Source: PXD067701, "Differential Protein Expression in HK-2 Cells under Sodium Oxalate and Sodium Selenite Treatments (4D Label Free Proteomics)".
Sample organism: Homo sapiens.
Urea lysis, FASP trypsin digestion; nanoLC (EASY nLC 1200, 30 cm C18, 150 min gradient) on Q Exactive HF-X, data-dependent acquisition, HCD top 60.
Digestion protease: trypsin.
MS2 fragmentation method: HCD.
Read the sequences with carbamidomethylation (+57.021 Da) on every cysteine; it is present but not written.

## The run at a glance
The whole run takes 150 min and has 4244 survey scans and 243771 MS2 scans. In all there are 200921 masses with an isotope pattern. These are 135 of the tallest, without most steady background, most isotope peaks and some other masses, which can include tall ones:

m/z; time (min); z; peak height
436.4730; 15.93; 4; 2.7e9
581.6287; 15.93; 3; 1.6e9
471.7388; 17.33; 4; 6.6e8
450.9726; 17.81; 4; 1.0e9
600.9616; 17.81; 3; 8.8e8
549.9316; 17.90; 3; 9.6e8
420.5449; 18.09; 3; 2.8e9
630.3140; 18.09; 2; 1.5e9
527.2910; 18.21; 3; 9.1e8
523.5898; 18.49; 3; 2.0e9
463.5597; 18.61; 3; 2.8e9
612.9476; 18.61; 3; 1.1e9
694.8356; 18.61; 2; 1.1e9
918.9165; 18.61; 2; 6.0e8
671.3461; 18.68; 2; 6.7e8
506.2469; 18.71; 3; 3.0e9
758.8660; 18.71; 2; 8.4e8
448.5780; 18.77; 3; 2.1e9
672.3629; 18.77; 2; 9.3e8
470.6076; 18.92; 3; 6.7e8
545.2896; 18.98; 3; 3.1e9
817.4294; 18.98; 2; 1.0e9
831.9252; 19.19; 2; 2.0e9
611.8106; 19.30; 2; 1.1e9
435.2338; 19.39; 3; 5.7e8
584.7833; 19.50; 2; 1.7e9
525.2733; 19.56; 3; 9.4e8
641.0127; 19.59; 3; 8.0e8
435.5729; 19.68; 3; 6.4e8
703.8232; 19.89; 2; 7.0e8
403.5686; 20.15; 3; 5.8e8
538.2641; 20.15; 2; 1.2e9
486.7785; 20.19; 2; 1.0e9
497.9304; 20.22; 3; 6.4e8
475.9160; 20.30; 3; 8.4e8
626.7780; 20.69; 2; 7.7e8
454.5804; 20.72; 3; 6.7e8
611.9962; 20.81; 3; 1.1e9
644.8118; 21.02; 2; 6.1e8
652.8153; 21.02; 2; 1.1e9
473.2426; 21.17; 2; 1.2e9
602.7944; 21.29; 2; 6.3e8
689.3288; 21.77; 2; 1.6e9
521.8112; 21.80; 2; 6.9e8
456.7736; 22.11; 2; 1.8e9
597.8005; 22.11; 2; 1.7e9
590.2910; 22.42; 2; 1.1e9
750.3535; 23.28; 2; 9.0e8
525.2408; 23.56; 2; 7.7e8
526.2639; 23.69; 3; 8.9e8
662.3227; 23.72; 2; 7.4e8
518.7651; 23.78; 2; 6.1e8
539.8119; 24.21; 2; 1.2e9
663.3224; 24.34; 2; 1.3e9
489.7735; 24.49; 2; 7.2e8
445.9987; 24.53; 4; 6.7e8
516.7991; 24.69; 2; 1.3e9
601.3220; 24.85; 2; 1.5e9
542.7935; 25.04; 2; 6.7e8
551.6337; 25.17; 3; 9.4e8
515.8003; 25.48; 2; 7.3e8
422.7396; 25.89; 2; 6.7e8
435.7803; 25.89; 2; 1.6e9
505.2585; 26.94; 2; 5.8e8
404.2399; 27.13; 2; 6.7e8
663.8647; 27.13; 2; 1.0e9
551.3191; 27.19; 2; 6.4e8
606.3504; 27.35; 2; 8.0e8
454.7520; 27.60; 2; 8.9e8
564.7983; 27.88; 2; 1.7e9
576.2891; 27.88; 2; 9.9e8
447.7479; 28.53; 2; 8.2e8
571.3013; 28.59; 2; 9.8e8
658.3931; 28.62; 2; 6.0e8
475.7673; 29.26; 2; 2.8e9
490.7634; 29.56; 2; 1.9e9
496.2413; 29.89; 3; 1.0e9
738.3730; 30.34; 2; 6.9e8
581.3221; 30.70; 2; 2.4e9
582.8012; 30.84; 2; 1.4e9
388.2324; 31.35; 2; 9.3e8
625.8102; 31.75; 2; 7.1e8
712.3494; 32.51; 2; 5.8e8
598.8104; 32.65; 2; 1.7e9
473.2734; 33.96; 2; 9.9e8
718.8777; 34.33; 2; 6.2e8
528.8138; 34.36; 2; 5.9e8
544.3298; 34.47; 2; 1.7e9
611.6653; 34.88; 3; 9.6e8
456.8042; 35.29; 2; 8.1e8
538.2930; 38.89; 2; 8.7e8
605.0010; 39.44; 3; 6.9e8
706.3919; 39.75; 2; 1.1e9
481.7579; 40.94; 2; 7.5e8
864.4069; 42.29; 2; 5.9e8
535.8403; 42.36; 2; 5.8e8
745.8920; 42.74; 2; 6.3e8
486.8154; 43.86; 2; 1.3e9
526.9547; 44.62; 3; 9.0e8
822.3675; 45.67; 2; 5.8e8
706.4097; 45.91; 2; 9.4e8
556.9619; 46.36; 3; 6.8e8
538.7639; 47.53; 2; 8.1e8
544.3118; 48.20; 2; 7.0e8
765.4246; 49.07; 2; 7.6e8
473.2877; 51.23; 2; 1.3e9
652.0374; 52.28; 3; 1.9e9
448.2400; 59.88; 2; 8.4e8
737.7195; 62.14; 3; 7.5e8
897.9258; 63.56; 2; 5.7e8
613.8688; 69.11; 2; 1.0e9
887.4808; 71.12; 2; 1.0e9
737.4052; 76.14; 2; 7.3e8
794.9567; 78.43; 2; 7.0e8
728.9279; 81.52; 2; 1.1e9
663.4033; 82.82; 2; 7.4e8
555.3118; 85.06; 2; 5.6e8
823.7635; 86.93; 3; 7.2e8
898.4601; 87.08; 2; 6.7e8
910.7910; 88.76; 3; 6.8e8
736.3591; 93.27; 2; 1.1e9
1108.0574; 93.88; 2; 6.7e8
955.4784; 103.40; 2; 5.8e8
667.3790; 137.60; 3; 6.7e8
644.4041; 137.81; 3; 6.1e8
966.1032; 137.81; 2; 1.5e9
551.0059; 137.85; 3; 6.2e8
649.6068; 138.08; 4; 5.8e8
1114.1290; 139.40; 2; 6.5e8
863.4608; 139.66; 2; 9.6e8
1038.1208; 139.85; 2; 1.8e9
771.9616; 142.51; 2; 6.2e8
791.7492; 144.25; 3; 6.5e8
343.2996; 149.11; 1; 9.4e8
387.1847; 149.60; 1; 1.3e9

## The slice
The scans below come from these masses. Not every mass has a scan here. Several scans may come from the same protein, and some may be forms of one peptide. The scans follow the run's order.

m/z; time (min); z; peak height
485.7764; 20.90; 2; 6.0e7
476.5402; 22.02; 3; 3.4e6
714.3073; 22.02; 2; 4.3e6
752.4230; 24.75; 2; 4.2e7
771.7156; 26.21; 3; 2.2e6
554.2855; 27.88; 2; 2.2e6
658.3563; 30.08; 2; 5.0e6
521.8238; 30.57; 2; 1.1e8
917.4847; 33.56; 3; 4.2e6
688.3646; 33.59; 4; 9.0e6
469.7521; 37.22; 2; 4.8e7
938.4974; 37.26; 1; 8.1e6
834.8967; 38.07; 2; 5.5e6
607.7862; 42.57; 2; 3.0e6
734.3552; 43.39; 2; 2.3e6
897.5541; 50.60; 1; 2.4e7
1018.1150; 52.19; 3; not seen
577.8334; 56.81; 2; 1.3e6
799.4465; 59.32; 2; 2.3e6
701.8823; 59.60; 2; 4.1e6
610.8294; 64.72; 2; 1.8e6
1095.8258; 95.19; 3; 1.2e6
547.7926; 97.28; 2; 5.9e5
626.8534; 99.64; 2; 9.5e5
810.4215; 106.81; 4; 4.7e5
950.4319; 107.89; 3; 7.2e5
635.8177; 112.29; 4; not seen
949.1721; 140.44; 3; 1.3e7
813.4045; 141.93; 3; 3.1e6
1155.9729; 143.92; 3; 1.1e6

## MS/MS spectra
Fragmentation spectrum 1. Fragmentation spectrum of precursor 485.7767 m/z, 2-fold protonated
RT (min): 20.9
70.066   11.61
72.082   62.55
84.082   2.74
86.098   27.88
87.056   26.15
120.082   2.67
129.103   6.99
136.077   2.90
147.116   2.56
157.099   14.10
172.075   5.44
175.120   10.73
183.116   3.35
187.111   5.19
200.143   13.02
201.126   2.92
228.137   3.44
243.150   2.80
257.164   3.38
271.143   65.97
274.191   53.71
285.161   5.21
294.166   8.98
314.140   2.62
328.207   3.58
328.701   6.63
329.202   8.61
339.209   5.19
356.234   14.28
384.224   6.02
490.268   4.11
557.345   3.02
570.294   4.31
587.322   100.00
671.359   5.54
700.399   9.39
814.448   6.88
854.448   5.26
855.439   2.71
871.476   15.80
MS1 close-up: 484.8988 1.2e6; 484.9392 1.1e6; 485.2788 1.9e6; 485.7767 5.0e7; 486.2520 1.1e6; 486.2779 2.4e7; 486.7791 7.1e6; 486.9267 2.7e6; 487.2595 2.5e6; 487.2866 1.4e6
Interpretation: VGNLPTDVR [high]
From: Serine/arginine-rich splicing factor 9 (SRSF9, Q13242)
Peak assignments:
imm P	70.066
imm V	72.082
imm L/I	86.098
imm N	87.056
a2	129.103
b2	157.099
GN internal	172.075
y1	175.120
NL-CO internal	200.143
NL internal	228.137
a3	243.150
y2-NH3	257.164
b3	271.143
y2	274.191
y5-H2O++	285.161
y5++	294.166
PTD internal	314.140
a4	356.234
b4	384.224
y4	490.268
y5-NH3	570.294
y5	587.322
y6	700.399
y7	814.448
y8-NH3	854.448
y8	871.476

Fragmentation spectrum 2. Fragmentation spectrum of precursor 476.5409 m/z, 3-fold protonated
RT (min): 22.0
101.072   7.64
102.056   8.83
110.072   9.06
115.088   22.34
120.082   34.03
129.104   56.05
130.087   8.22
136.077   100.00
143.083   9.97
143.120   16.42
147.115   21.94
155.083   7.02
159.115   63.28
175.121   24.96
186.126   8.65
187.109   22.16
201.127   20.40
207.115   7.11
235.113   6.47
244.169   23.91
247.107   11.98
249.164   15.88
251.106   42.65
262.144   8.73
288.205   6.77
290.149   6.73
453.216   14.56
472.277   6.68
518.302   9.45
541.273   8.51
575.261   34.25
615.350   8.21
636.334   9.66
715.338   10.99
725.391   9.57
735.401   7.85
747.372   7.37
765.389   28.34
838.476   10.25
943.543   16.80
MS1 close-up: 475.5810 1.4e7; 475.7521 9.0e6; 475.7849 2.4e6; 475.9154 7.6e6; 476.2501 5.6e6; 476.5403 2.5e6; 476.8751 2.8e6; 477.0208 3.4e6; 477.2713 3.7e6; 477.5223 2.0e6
Interpretation: DYYRDDFYDR [low]
From: RNA-binding protein Raly (RALY, Q9UKM9), if the peptide is right
Peak assignments:
imm F	120.082
imm Y	136.077
y1	175.121
a2	251.106
y2	290.149
y3	453.216
y8++	575.261

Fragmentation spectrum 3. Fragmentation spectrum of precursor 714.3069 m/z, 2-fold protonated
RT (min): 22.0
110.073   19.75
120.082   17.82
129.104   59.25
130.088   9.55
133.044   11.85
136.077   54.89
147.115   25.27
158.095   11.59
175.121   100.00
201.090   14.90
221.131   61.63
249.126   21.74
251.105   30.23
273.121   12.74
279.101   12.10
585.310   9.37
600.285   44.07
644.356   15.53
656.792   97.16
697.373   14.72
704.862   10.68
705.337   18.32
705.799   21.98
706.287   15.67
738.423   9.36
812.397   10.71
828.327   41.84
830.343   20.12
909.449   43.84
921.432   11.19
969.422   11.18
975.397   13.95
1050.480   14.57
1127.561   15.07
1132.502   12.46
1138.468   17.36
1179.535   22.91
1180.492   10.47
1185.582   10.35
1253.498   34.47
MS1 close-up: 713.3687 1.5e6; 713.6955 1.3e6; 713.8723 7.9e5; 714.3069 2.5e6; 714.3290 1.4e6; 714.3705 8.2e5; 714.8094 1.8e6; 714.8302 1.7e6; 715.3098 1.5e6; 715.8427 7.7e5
Interpretation: DYYRDDFYDR [high]
From: RNA-binding protein Raly (RALY, Q9UKM9)
Peak assignments:
imm F	120.082
imm Y	136.077
y1-NH3	158.095
y1	175.121
a2	251.105
y2-NH3	273.121
b2	279.101
y4	600.285
y9++	656.792
parent-NH3++	705.799
b6	828.327
y6	830.343
y7-NH3	969.422
b7	975.397
b8	1138.468
b9	1253.498

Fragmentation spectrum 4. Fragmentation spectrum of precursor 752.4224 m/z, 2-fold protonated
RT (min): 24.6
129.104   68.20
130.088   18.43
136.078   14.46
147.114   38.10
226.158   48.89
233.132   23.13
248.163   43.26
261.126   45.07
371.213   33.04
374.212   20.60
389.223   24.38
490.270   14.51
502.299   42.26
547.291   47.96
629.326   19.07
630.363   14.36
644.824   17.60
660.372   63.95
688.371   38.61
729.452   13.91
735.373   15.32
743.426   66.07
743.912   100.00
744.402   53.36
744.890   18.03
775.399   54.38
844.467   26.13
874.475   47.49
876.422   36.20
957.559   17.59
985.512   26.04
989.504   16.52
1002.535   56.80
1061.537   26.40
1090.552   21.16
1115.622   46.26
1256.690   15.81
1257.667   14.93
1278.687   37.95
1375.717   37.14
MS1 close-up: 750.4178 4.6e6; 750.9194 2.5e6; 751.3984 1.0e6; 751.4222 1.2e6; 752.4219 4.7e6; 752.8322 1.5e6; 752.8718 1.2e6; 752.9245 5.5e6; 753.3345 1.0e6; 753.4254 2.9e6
Interpretation: IYVGNLPTDVREK [fairly high]
From: Serine/arginine-rich splicing factor 9 (SRSF9, Q13242)
Peak assignments:
y1-H2O	129.104
y1-NH3	130.088
imm Y	136.078
y1	147.114
b5	547.291
y5-NH3	629.326
b6	660.372
parent-NH3++	743.912
y7	844.467

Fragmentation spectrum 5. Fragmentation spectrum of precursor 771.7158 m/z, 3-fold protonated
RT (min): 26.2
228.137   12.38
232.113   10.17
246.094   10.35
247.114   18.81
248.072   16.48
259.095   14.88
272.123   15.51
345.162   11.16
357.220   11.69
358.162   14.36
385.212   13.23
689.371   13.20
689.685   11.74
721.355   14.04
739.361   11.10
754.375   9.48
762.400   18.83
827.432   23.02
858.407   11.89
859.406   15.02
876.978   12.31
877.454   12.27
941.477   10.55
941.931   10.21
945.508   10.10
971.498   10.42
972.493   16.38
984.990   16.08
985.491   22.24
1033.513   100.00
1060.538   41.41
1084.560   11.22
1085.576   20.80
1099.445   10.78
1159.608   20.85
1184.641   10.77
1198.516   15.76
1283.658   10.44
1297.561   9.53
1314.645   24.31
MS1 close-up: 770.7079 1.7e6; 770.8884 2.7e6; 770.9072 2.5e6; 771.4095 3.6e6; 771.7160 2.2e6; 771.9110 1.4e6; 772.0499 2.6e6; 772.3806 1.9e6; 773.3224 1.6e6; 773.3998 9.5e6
Interpretation: SCPSEVLVCTTSPDRPGPPTR [fairly high]
From: Fibronectin type III domain-containing protein 3B (FNDC3B, Q53EP0)
Peak assignments:
b2	248.072
y13++	721.355
y15++	827.432
y8-H2O	877.454
y17++	941.477
y18++	984.990
y18++ isotope	985.491
y19++	1033.513

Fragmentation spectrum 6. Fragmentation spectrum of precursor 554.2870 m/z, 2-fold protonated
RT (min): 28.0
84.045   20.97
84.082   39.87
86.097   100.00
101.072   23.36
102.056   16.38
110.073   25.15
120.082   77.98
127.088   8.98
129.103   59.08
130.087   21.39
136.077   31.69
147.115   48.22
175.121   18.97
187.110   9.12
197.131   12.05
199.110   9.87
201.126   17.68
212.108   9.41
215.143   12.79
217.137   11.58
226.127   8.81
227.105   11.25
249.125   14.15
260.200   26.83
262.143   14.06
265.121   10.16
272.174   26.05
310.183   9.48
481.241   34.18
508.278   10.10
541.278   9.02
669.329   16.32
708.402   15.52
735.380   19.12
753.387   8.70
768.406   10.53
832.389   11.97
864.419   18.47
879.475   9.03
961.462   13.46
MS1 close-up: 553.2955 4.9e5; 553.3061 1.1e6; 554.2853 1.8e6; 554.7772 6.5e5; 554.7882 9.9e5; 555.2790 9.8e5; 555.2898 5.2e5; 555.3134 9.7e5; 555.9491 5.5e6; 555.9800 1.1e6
Interpretation: NPQVYMDIK [high]
From: Peptidyl-prolyl cis-trans isomerase E (PPIE, Q9UNP9)
Peak assignments:
imm Q-NH3	84.045
imm K-NH3	84.082
imm L/I	86.097
imm Q	101.072
y1-H2O	129.103
y1-NH3	130.087
imm Y	136.077
y1	147.115
b2	212.108
y2	260.200
y5	669.329
y6	768.406
b8	961.462

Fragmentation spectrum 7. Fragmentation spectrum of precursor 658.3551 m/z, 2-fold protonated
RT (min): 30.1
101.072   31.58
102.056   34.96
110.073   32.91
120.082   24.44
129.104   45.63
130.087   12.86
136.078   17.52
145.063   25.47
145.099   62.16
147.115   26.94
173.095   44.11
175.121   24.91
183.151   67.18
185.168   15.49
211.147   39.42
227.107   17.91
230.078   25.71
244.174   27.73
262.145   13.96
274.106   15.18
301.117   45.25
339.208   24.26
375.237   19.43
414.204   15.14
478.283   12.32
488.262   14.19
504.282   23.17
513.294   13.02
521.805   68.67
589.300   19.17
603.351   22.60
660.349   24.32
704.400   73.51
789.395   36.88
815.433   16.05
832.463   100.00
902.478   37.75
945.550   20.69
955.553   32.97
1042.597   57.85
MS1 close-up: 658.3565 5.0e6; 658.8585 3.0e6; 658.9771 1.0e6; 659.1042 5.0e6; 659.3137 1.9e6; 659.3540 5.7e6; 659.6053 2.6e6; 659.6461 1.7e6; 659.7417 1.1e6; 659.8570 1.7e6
Interpretation: SGEPIQTVESIR [high]
From: Regulation of nuclear pre-mRNA domain-containing protein 2 (RPRD2, Q5VT52)
Peak assignments:
imm Q	101.072
imm E	102.056
b2	145.063
y1	175.121
b3	274.106
PIQ internal	339.208
y3	375.237
y4	504.282
y9-NH3++	513.294
y9++	521.805
y5	603.351
y6	704.400
y7-NH3	815.433
y7	832.463
y8	945.550
y9	1042.597

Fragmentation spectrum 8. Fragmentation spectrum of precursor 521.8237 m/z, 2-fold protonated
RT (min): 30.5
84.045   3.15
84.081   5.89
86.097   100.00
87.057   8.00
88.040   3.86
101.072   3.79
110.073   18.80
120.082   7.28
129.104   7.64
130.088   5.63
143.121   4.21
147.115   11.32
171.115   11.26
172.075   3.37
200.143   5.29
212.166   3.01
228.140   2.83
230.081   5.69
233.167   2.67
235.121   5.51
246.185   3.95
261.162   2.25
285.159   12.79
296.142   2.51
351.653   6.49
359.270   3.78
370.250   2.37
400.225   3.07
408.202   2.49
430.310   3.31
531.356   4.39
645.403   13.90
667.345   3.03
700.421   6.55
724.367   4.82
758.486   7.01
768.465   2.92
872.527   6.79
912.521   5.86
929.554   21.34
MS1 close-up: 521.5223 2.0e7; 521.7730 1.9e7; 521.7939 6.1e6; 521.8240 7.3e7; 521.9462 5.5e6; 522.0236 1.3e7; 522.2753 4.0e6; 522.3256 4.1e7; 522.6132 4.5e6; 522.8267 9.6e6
Interpretation: IGNLNTALVK [medium] / IGNLNTAIVK [very low]
From: RNA-binding protein Raly (RALY, Q9UKM9) (or a close relative)
Peak assignments (first sequence):
imm K-NH3	84.081
imm L/I	86.097
imm N	87.057
y1-H2O	129.104
y1-NH3	130.088
a2	143.121
y1	147.115
b2	171.115
GN internal	172.075
y2	246.185
b3	285.159
y3	359.270
LNTA internal	400.225
y4	430.310
y5	531.356
y6	645.403
b7-NH3	667.345
y7	758.486
y8	872.527
y9-NH3	912.521
y9	929.554

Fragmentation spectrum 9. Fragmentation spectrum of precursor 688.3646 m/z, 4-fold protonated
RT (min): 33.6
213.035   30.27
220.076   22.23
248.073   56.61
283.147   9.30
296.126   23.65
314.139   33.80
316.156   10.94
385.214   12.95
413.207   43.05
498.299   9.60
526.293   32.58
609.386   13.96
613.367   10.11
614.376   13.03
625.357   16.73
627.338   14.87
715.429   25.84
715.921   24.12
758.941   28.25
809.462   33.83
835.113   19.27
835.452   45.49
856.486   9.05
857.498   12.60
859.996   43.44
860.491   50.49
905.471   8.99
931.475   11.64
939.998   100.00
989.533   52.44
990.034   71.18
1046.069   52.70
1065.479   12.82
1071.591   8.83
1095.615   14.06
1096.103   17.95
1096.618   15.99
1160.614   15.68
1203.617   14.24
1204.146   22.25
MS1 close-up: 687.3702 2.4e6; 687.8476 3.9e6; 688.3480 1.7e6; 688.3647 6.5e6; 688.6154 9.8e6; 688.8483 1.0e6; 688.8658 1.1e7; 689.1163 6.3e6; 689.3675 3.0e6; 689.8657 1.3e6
Against scan 5, this peptide measures about 437.30 Da heavier. The peaks in common include that scan's b2. Shifted by that mass, divided by the ion's charge: scan 5's y13++ to 939.998 (y17++ here), y15++ to 1046.069 (y19++ here).
Interpretation: SCPSEVLVCTTSPDRPGPPTRPLVK [fairly high]
From: Fibronectin type III domain-containing protein 3B (FNDC3B, Q53EP0)
Peak assignments:
a2	220.076
b2	248.073
PSE-H2O internal	296.126
PSE internal	314.139
SEV internal	316.156
PSEV internal	413.207
PSEVL internal	526.293
y11++	609.386
PSEVLV internal	625.357
y13++	715.429
y14++	758.941
y15++	809.462
y23+++	835.113
y23+++ isotope	835.452
y16++	859.996
y16++ isotope	860.491
y17-NH3++	931.475
y17++	939.998
y18++	989.533
y18++ isotope	990.034
y19++	1046.069
y20++	1095.615

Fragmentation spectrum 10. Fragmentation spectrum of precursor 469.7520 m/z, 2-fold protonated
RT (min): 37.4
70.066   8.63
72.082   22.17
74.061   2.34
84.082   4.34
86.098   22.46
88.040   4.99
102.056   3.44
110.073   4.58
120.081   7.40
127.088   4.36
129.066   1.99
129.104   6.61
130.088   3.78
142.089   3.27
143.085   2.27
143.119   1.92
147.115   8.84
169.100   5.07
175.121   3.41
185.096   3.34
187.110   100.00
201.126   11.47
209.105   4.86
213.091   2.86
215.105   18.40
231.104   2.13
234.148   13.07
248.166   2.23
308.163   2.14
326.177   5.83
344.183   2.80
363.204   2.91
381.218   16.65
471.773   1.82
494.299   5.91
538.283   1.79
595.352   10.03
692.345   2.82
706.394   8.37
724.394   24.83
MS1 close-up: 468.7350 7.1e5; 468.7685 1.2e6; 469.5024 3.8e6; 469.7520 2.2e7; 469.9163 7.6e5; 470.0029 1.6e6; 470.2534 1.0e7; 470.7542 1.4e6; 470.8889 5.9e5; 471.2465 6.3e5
Interpretation: DVETIFSK [high]
From: RNA-binding protein Raly (RALY, Q9UKM9)
Peak assignments:
imm V	72.082
imm T	74.061
imm K-NH3	84.082
imm L/I	86.098
a1	88.040
imm E	102.056
imm F	120.081
y1-H2O	129.104
y1-NH3	130.088
y1	147.115
a2	187.110
b2	215.105
y2	234.148
ETI-H2O internal	326.177
ETI internal	344.183
y3-H2O	363.204
y3	381.218
y4	494.299
y5	595.352
y6-H2O	706.394
y6	724.394

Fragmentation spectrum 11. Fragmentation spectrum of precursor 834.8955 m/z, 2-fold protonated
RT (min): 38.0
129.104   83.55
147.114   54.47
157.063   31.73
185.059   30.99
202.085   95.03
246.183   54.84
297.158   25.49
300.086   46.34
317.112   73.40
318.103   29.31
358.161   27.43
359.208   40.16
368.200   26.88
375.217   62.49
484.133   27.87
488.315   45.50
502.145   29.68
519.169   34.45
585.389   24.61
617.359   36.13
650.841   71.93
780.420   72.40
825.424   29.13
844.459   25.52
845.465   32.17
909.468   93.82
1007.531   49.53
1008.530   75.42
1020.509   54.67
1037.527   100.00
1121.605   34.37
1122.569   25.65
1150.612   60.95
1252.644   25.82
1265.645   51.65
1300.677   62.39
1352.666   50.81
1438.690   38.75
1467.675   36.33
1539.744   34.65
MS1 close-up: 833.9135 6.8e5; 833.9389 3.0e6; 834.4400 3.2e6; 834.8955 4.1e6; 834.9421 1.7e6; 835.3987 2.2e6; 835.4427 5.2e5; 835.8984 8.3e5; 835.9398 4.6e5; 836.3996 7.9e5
Interpretation: SNDSDLQEYELEVK [high]
From: Fibronectin type III domain-containing protein 3B (FNDC3B, Q53EP0)
Peak assignments:
y1-H2O	129.104
y1	147.114
b2-NH3	185.059
b2	202.085
y2	246.183
b3-NH3	300.086
b3	317.112
y4	488.315
b5-NH3	502.145
b5	519.169
y5	617.359
y6	780.420
y7	909.468
y8-NH3	1020.509
y8	1037.527
y9	1150.612
y10	1265.645
y11	1352.666
y12	1467.675

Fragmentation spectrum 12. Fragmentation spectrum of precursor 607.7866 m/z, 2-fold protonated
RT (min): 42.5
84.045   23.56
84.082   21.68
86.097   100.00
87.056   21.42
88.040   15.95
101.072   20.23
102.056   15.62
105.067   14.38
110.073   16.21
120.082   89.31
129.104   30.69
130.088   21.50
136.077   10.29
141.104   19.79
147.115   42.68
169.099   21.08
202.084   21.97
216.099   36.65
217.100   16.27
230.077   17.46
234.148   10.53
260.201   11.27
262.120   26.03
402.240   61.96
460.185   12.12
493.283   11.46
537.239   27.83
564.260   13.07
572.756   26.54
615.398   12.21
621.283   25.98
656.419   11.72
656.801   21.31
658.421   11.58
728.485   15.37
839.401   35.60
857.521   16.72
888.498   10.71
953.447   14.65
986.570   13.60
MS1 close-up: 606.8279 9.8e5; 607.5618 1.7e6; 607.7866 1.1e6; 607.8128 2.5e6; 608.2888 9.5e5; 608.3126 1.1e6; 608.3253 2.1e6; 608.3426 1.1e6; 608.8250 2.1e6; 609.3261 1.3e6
Interpretation: FNNPEDGFFK [low]
From: ER membrane protein complex subunit 3 (EMC3, Q9P0I2), if the peptide is right
Peak assignments:
imm E-H2O	84.045
imm K-NH3	84.082
imm N	87.056
imm D	88.040
imm E	102.056
imm F	120.082
y1-H2O	129.104
y1-NH3	130.088
y1	147.115
b2	262.120
y7	839.401
y8	953.447

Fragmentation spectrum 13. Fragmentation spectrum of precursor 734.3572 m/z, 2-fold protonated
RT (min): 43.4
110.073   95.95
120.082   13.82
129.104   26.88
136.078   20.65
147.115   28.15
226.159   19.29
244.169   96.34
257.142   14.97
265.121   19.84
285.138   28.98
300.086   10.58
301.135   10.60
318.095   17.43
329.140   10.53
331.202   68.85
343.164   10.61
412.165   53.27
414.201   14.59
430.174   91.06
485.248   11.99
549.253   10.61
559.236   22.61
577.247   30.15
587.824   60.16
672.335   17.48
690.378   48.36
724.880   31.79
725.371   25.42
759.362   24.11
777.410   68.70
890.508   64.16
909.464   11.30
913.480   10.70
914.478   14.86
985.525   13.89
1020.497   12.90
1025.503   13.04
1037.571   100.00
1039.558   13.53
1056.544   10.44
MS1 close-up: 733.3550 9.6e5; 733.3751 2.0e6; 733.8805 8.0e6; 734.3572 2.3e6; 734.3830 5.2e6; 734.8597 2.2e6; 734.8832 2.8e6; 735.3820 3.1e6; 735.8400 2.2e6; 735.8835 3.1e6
Interpretation: DSDLQEYELEVK [low]
From: Fibronectin type III domain-containing protein 3B (FNDC3B, Q53EP0), if the peptide is right
Peak assignments:
y1-H2O	129.104
imm Y	136.078
y1	147.115
b3-H2O	300.086
b3	318.095
b5	559.236
y7	909.464
y8-NH3	1020.497

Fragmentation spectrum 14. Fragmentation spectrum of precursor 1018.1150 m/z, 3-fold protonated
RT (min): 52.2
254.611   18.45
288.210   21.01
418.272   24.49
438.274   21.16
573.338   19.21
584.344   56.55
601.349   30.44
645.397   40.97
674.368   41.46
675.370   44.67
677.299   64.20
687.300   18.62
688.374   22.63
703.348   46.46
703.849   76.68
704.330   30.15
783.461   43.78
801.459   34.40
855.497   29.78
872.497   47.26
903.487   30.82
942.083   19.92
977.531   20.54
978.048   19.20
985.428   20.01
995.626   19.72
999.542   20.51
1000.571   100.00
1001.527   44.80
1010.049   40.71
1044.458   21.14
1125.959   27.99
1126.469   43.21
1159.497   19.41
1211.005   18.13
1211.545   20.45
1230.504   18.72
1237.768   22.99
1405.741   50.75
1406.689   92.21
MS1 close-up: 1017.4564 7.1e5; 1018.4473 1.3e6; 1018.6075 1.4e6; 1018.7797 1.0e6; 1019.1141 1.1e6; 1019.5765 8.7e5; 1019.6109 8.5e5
Interpretation: VMWNTAVHSEFMHDHADYGFPSCEGK [low]
From: Glutathione reductase, mitochondrial (GSR, P00390), if the peptide is right
Peak assignments:
y6	677.299
y9	1044.458
y19++	1125.959
y19++ isotope	1126.469
y10	1159.497
y21++	1211.005
y11	1230.504

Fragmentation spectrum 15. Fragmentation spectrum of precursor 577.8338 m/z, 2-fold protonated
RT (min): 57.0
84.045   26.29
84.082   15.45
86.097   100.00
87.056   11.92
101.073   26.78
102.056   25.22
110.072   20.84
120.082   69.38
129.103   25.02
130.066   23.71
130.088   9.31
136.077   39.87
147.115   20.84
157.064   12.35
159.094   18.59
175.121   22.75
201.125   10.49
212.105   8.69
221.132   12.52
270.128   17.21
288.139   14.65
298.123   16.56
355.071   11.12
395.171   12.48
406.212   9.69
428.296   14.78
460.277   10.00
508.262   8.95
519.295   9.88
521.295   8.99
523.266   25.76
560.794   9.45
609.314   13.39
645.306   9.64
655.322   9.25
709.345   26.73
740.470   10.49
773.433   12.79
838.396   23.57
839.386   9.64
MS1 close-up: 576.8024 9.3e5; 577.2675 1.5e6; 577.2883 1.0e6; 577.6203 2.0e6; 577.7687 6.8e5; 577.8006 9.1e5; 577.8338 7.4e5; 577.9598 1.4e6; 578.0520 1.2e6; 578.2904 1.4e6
Interpretation: NPGLAELIAEK [low]
From: Glycogen phosphorylase, liver form (PYGL, P06737), if the peptide is right
Peak assignments:
imm E-H2O	84.045
imm K-NH3	84.082
imm L/I	86.097
a1	87.056
imm E	102.056
y1-H2O	129.103
y1-NH3	130.088
y1	147.115
b2	212.105
y4	460.277
y7	773.433

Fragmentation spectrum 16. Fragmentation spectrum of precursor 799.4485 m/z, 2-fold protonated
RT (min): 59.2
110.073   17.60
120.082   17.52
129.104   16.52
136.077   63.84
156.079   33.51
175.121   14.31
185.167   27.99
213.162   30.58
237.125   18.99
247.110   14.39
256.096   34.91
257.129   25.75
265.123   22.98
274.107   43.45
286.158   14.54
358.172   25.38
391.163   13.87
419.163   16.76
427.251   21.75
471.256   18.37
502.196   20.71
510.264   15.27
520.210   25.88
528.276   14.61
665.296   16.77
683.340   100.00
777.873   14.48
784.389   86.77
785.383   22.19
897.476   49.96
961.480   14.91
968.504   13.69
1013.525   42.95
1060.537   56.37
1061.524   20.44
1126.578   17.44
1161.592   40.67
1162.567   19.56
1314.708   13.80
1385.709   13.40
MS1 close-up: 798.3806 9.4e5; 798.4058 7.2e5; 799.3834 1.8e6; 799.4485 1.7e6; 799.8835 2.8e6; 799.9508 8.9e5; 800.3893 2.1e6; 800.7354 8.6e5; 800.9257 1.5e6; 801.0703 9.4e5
Interpretation: VLASTISTTSTIEFK [low]
From: Regulation of nuclear pre-mRNA domain-containing protein 2 (RPRD2, Q5VT52), if the peptide is right
Peak assignments:
imm F	120.082
y1-H2O	129.104
a2	185.167
b2	213.162
y9	1013.525
y10	1126.578
y13	1385.709

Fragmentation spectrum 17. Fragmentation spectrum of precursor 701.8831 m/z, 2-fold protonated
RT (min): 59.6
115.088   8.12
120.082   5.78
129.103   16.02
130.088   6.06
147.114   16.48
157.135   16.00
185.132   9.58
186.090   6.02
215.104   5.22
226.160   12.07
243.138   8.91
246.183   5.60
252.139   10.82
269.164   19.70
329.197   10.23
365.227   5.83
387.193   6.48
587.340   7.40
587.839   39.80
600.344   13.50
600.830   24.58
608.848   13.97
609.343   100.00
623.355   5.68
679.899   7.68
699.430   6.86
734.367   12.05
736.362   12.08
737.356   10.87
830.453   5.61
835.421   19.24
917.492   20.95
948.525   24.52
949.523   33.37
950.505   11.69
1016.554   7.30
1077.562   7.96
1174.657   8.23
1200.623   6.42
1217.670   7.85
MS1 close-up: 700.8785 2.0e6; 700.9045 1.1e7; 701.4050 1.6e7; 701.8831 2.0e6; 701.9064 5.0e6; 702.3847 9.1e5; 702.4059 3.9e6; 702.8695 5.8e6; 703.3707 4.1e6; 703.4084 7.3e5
Interpretation: SGLEVSMVTAVPGR [fairly high]
From: Glutathione reductase, mitochondrial (GSR, P00390)
Peak assignments:
y3	329.197
b4	387.193
y6	600.344
y8	830.453
y9	917.492
y10	1016.554

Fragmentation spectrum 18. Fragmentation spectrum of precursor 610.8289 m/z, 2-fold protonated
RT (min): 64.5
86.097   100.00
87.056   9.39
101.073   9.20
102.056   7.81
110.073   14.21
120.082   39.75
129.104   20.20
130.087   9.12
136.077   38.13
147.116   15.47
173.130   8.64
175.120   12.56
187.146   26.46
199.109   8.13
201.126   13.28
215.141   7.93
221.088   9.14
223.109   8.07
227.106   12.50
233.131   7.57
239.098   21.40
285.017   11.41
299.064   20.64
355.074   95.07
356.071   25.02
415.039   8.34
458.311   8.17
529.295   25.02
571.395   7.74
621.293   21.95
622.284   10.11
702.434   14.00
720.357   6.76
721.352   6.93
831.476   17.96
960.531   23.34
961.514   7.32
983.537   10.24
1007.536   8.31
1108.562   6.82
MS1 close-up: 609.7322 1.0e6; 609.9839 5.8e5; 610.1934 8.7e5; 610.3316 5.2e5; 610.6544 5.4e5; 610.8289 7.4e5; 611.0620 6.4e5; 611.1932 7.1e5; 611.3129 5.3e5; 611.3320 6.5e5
Interpretation: YPEEMIVALR [high]
From: Regulation of nuclear pre-mRNA domain-containing protein 2 (RPRD2, Q5VT52)
Peak assignments:
imm L/I	86.097
imm E	102.056
imm Y	136.077
y1	175.120
a2	233.131
y4	458.311
y9++	529.295
y5	571.395
y6	702.434
y7	831.476
y8	960.531

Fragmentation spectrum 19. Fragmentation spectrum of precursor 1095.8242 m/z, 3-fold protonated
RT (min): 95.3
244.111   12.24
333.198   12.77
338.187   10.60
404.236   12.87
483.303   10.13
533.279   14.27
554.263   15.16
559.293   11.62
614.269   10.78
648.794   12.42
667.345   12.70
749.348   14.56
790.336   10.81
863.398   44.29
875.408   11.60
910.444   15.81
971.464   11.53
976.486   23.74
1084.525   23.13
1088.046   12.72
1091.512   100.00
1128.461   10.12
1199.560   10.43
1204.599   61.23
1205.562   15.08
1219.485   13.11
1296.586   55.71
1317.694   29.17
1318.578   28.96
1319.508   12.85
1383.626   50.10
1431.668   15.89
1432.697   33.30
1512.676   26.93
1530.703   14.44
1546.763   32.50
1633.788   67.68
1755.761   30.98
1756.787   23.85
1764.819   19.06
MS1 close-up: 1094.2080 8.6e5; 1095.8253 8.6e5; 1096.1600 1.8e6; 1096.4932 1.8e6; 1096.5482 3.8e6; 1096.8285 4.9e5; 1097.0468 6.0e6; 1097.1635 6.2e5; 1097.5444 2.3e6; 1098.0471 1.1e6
Interpretation: APCISCTPDGCVLVGWESPDSSGADISEYR [fairly high]
From: Fibronectin type III domain-containing protein 3B (FNDC3B, Q53EP0)
Peak assignments:
y2	338.187
y4	554.263
y12++	648.794
y5	667.345
b7	790.336
y8	910.444
y10	1084.525
b11	1219.485
y12	1296.586
y13	1383.626
b14-H2O	1512.676
b14	1530.703
y16	1755.761

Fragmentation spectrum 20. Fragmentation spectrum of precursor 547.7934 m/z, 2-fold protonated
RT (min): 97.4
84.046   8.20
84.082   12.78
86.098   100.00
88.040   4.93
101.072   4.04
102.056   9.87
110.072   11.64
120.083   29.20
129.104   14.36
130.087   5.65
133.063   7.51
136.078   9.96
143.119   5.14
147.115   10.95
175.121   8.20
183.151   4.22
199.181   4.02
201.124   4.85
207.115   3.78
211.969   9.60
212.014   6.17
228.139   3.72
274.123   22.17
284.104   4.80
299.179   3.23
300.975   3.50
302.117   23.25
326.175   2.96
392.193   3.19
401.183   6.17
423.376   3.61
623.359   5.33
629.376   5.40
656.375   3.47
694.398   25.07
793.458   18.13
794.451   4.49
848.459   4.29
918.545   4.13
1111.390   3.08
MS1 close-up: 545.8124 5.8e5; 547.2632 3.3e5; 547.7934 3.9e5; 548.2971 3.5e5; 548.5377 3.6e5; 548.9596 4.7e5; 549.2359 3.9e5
Interpretation: DWVATIFSR [high]
From: Ubiquitin-associated and SH3 domain-containing protein B (UBASH3B, Q8TF42)
Peak assignments:
imm L/I	86.098
a1	88.040
imm F	120.083
y1	175.121
a2	274.123
b2-H2O	284.104
b2	302.117
y3-NH3	392.193
b3	401.183
y5	623.359
y6	694.398
y7	793.458

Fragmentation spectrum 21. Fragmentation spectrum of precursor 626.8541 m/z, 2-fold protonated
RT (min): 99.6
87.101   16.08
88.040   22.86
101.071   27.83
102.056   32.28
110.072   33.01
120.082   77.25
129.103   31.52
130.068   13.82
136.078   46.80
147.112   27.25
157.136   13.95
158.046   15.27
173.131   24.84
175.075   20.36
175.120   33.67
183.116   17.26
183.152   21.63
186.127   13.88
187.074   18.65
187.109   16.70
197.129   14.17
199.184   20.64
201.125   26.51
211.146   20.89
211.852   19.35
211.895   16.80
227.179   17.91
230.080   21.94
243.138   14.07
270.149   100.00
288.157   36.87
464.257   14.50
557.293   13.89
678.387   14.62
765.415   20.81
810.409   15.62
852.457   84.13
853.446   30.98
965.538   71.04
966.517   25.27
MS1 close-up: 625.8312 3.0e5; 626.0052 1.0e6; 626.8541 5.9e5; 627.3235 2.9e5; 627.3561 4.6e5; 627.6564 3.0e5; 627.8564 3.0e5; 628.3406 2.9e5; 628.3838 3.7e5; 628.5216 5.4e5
Interpretation: SSILSSLTSVMK [high]
From: Regulation of nuclear pre-mRNA domain-containing protein 2 (RPRD2, Q5VT52)
Peak assignments:
y1-H2O	129.103
y1	147.112
b2	175.075
b3-H2O	270.149
b3	288.157
y4	464.257
b6-H2O	557.293
y6	678.387
y7	765.415
y8	852.457
y9	965.538

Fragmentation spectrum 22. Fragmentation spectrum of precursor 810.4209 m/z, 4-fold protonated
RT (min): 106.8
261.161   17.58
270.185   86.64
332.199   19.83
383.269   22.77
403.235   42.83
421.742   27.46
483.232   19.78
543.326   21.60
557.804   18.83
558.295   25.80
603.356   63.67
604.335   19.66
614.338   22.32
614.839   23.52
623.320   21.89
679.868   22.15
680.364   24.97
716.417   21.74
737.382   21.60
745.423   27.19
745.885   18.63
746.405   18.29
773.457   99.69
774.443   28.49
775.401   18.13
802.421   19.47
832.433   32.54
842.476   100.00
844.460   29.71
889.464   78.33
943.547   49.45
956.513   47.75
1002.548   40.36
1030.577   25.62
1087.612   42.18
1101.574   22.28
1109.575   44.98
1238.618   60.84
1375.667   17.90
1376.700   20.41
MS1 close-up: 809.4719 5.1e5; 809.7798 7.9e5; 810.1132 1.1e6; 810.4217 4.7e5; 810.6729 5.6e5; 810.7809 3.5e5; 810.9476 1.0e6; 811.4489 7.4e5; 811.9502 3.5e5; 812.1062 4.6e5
Interpretation: QEPQPQGPPPAAGAVASYDYLVIGGGSGGLASAR [low]
From: Glutathione reductase, mitochondrial (GSR, P00390), if the peptide is right
Peak assignments:
y15-H2O++	680.364
y9	775.401
y10	832.433
y11	889.464
y12	1002.548

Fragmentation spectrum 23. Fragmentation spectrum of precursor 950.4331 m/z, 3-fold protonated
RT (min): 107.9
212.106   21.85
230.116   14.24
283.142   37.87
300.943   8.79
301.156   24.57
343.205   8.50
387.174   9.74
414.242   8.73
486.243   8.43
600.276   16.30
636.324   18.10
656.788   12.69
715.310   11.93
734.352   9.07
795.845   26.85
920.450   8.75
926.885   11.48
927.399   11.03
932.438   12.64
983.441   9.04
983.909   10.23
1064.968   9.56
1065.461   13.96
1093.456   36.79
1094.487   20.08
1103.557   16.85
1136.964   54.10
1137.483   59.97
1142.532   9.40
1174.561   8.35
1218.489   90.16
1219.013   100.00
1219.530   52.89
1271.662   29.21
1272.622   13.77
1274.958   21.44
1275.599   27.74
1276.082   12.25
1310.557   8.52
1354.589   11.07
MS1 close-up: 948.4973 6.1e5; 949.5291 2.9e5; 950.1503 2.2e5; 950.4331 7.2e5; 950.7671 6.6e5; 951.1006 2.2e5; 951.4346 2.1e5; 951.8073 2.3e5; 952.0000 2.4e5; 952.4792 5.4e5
Interpretation: AASAIYSGYIFDYDYYRDDFYDR [fairly high]
From: RNA-binding protein Raly (RALY, Q9UKM9)
Peak assignments:
b3-H2O	212.106
b3	230.116
b4-H2O	283.142
b4	301.156
b5	414.242
y4	600.276
y9++	656.788
y5	715.310
y11++	795.845
y13++	926.885
y14++	983.441
y15++	1064.968
y15++ isotope	1065.461
y16++	1093.456
y17++	1136.964
y18++	1218.489
y20++	1310.557

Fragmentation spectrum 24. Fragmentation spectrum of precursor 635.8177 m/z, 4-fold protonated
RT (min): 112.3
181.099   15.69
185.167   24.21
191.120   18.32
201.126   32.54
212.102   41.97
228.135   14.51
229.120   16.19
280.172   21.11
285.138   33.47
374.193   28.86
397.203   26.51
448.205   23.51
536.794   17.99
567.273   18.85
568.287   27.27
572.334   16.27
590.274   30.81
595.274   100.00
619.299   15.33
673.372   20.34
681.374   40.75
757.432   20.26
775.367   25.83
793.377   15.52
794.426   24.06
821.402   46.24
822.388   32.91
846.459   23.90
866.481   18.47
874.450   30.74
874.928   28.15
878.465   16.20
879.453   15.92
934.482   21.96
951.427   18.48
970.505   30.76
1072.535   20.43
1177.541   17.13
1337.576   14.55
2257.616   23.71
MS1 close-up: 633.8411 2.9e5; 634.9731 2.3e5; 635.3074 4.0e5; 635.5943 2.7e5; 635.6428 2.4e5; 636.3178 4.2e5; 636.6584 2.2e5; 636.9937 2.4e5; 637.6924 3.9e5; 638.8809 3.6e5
Interpretation: HFYFPTPTVLCNEIWTHSYK [high]
From: Folate receptor alpha (FOLR1, P15328)
Peak assignments:
b2	285.138
y3	397.203
b3	448.205
a4	567.273
b4	595.274
y12++	775.367
b6	793.377
y6	821.402
y14++	874.450
y7	934.482
b9-H2O	1072.535
y9	1177.541
y10	1337.576

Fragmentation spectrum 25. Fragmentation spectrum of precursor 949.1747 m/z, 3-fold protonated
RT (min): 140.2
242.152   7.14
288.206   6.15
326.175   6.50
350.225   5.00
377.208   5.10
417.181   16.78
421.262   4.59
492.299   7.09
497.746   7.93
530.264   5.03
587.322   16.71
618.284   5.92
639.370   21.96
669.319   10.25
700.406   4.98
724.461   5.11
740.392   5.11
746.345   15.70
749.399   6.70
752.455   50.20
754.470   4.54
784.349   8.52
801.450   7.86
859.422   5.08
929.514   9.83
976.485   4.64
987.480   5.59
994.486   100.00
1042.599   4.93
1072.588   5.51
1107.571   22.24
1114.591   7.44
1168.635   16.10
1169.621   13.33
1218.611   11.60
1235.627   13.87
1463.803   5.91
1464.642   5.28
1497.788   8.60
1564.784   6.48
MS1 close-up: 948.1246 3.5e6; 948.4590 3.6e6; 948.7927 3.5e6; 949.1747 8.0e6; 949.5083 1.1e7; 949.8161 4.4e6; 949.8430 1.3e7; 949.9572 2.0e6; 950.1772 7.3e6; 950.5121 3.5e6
Interpretation: VLHAAFIPFGDITDIQIPLDYETEK [high]
From: Peptidyl-prolyl cis-trans isomerase E (PPIE, Q9UNP9)
Peak assignments:
IQ internal	242.152
PLD internal	326.175
b3	350.225
y3	377.208
PFGD internal	417.181
b4	421.262
b5	492.299
y8++	497.746
PFGDI internal	530.264
PLDYE internal	618.284
b6	639.370
y5	669.319
a7	724.461
b14-H2O++	740.392
b14++	749.399
b7	752.455
y6	784.349
y8-H2O	976.485
y8	994.486
y9	1107.571
b11	1168.635
y10-NH3	1218.611
y10	1235.627
b14	1497.788
y13	1564.784

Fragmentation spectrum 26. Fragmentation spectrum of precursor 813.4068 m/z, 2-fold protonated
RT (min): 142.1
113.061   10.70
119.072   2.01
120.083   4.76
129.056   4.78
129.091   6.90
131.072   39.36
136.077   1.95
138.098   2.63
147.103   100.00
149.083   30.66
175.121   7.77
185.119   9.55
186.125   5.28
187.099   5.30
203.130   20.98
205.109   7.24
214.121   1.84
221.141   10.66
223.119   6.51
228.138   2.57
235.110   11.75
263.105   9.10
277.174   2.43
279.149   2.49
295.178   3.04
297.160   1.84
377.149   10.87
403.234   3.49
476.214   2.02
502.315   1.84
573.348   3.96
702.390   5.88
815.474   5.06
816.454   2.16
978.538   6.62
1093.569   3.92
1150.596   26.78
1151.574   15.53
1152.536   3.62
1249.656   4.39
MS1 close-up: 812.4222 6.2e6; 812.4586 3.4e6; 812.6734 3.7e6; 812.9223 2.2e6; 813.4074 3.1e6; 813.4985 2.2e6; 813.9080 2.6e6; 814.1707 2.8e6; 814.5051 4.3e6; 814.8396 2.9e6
Interpretation: DFNVGDYIQ[Deamidated]AVLDR [high]
From: Glycogen phosphorylase, liver form (PYGL, P06737)
Peak assignments:
imm F	120.083
imm Y	136.077
y1	175.121
a2	235.110
b2	263.105
b3	377.149
y3	403.234
b4	476.214
y5	573.348
y6	702.390
y7	815.474
y8	978.538
y9	1093.569
y10	1150.596
y11	1249.656

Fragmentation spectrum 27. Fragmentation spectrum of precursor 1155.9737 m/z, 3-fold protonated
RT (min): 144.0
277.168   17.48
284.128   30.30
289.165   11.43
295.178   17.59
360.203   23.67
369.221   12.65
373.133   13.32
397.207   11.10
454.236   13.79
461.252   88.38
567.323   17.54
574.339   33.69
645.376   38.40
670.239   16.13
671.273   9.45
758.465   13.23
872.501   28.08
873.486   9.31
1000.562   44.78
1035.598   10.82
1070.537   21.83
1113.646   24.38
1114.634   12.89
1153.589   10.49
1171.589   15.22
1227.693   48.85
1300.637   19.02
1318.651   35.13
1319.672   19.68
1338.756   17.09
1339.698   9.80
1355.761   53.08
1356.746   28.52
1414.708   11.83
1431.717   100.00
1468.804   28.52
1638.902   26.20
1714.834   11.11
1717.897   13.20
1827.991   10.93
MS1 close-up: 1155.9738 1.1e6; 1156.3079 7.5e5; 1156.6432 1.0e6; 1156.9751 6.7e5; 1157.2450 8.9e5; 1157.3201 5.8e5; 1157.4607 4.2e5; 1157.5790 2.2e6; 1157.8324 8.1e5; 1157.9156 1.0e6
Interpretation: YLDLSHNNLTFLPADIGLLQNLQNLAITANR [high]
From: Volume-regulated anion channel subunit LRRC8A (LRRC8A, Q8IWT6)
Peak assignments:
PAD internal	284.128
y2	289.165
y3	360.203
PADIG internal	454.236
y4	461.252
PADIGL internal	567.323
y5	574.339
y6	645.376
y7	758.465
y8	872.501
y9	1000.562
b9	1070.537
y10	1113.646
b10-H2O	1153.589
b10	1171.589
y11	1227.693
b11-H2O	1300.637
b11	1318.651
y12	1355.761
b12-NH3	1414.708
b12	1431.717
b15	1714.834

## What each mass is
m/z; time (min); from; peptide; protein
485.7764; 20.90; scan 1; VGNLPTDVR; SRSF9
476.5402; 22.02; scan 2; DYYRDDFYDR (uncertain); RALY, if the peptide is right
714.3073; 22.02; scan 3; DYYRDDFYDR; RALY
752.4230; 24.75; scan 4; IYVGNLPTDVREK; SRSF9
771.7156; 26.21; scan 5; SCPSEVLVCTTSPDRPGPPTR; FNDC3B
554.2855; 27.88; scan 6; NPQVYMDIK; PPIE
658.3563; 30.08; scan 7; SGEPIQTVESIR; RPRD2
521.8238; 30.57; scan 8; IGNLNTALVK (I or L uncertain); RALY (or a close relative)
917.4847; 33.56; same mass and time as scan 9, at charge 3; SCPSEVLVCTTSPDRPGPPTRPLVK; FNDC3B
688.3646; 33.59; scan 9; SCPSEVLVCTTSPDRPGPPTRPLVK; FNDC3B
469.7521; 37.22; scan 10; DVETIFSK; RALY
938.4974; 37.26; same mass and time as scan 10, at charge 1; DVETIFSK; RALY
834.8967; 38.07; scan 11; SNDSDLQEYELEVK; FNDC3B
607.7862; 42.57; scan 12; FNNPEDGFFK (uncertain); EMC3, if the peptide is right
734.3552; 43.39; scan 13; DSDLQEYELEVK (only a guess); FNDC3B, if the peptide is right
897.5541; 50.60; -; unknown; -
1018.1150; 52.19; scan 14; VMWNTAVHSEFMHDHADYGFPSCEGK (uncertain); GSR, if the peptide is right
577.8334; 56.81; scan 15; NPGLAELIAEK (uncertain); PYGL, if the peptide is right
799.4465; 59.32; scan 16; VLASTISTTSTIEFK (uncertain); RPRD2, if the peptide is right
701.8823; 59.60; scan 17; SGLEVSMVTAVPGR; GSR
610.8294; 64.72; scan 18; YPEEMIVALR; RPRD2
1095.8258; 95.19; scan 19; APCISCTPDGCVLVGWESPDSSGADISEYR; FNDC3B
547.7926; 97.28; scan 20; DWVATIFSR; UBASH3B
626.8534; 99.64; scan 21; SSILSSLTSVMK; RPRD2
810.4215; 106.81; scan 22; QEPQPQGPPPAAGAVASYDYLVIGGGSGGLASAR (uncertain); GSR, if the peptide is right
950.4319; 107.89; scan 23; AASAIYSGYIFDYDYYRDDFYDR; RALY
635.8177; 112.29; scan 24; HFYFPTPTVLCNEIWTHSYK; FOLR1
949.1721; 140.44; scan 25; VLHAAFIPFGDITDIQIPLDYETEK; PPIE
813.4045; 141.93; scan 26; DFNVGDYIQ[Deamidated]AVLDR; PYGL
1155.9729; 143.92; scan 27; YLDLSHNNLTFLPADIGLLQNLQNLAITANR; LRRC8A

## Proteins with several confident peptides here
- Scans 1 and 4: 2 peptides of Serine/arginine-rich splicing factor 9 (SRSF9, Q13242). These scans cover residues 16-28 of its 221 residues.
- Scans 3, 8, 10 and 23: 4 peptides of RNA-binding protein Raly (RALY, Q9UKM9). These scans cover residues 25-34, 37-44 and 104-126 of its 306 residues. 1 of the peptides could also come from a close relative. Scan 2 may belong here too.
- Scans 5, 9, 11 and 19: 4 peptides of Fibronectin type III domain-containing protein 3B (FNDC3B, Q53EP0). These scans cover residues 257-270, 557-581 and 772-801 of its 1204 residues. Scan 13 may belong here too.
- Scans 6 and 25: 2 peptides of Peptidyl-prolyl cis-trans isomerase E (PPIE, Q9UNP9). These scans cover residues 21-45 and 139-147 of its 301 residues.
- Scans 7, 18 and 21: 3 peptides of Regulation of nuclear pre-mRNA domain-containing protein 2 (RPRD2, Q5VT52). These scans cover residues 133-142, 457-468 and 1099-1110 of its 1461 residues. Scan 16 may belong here too.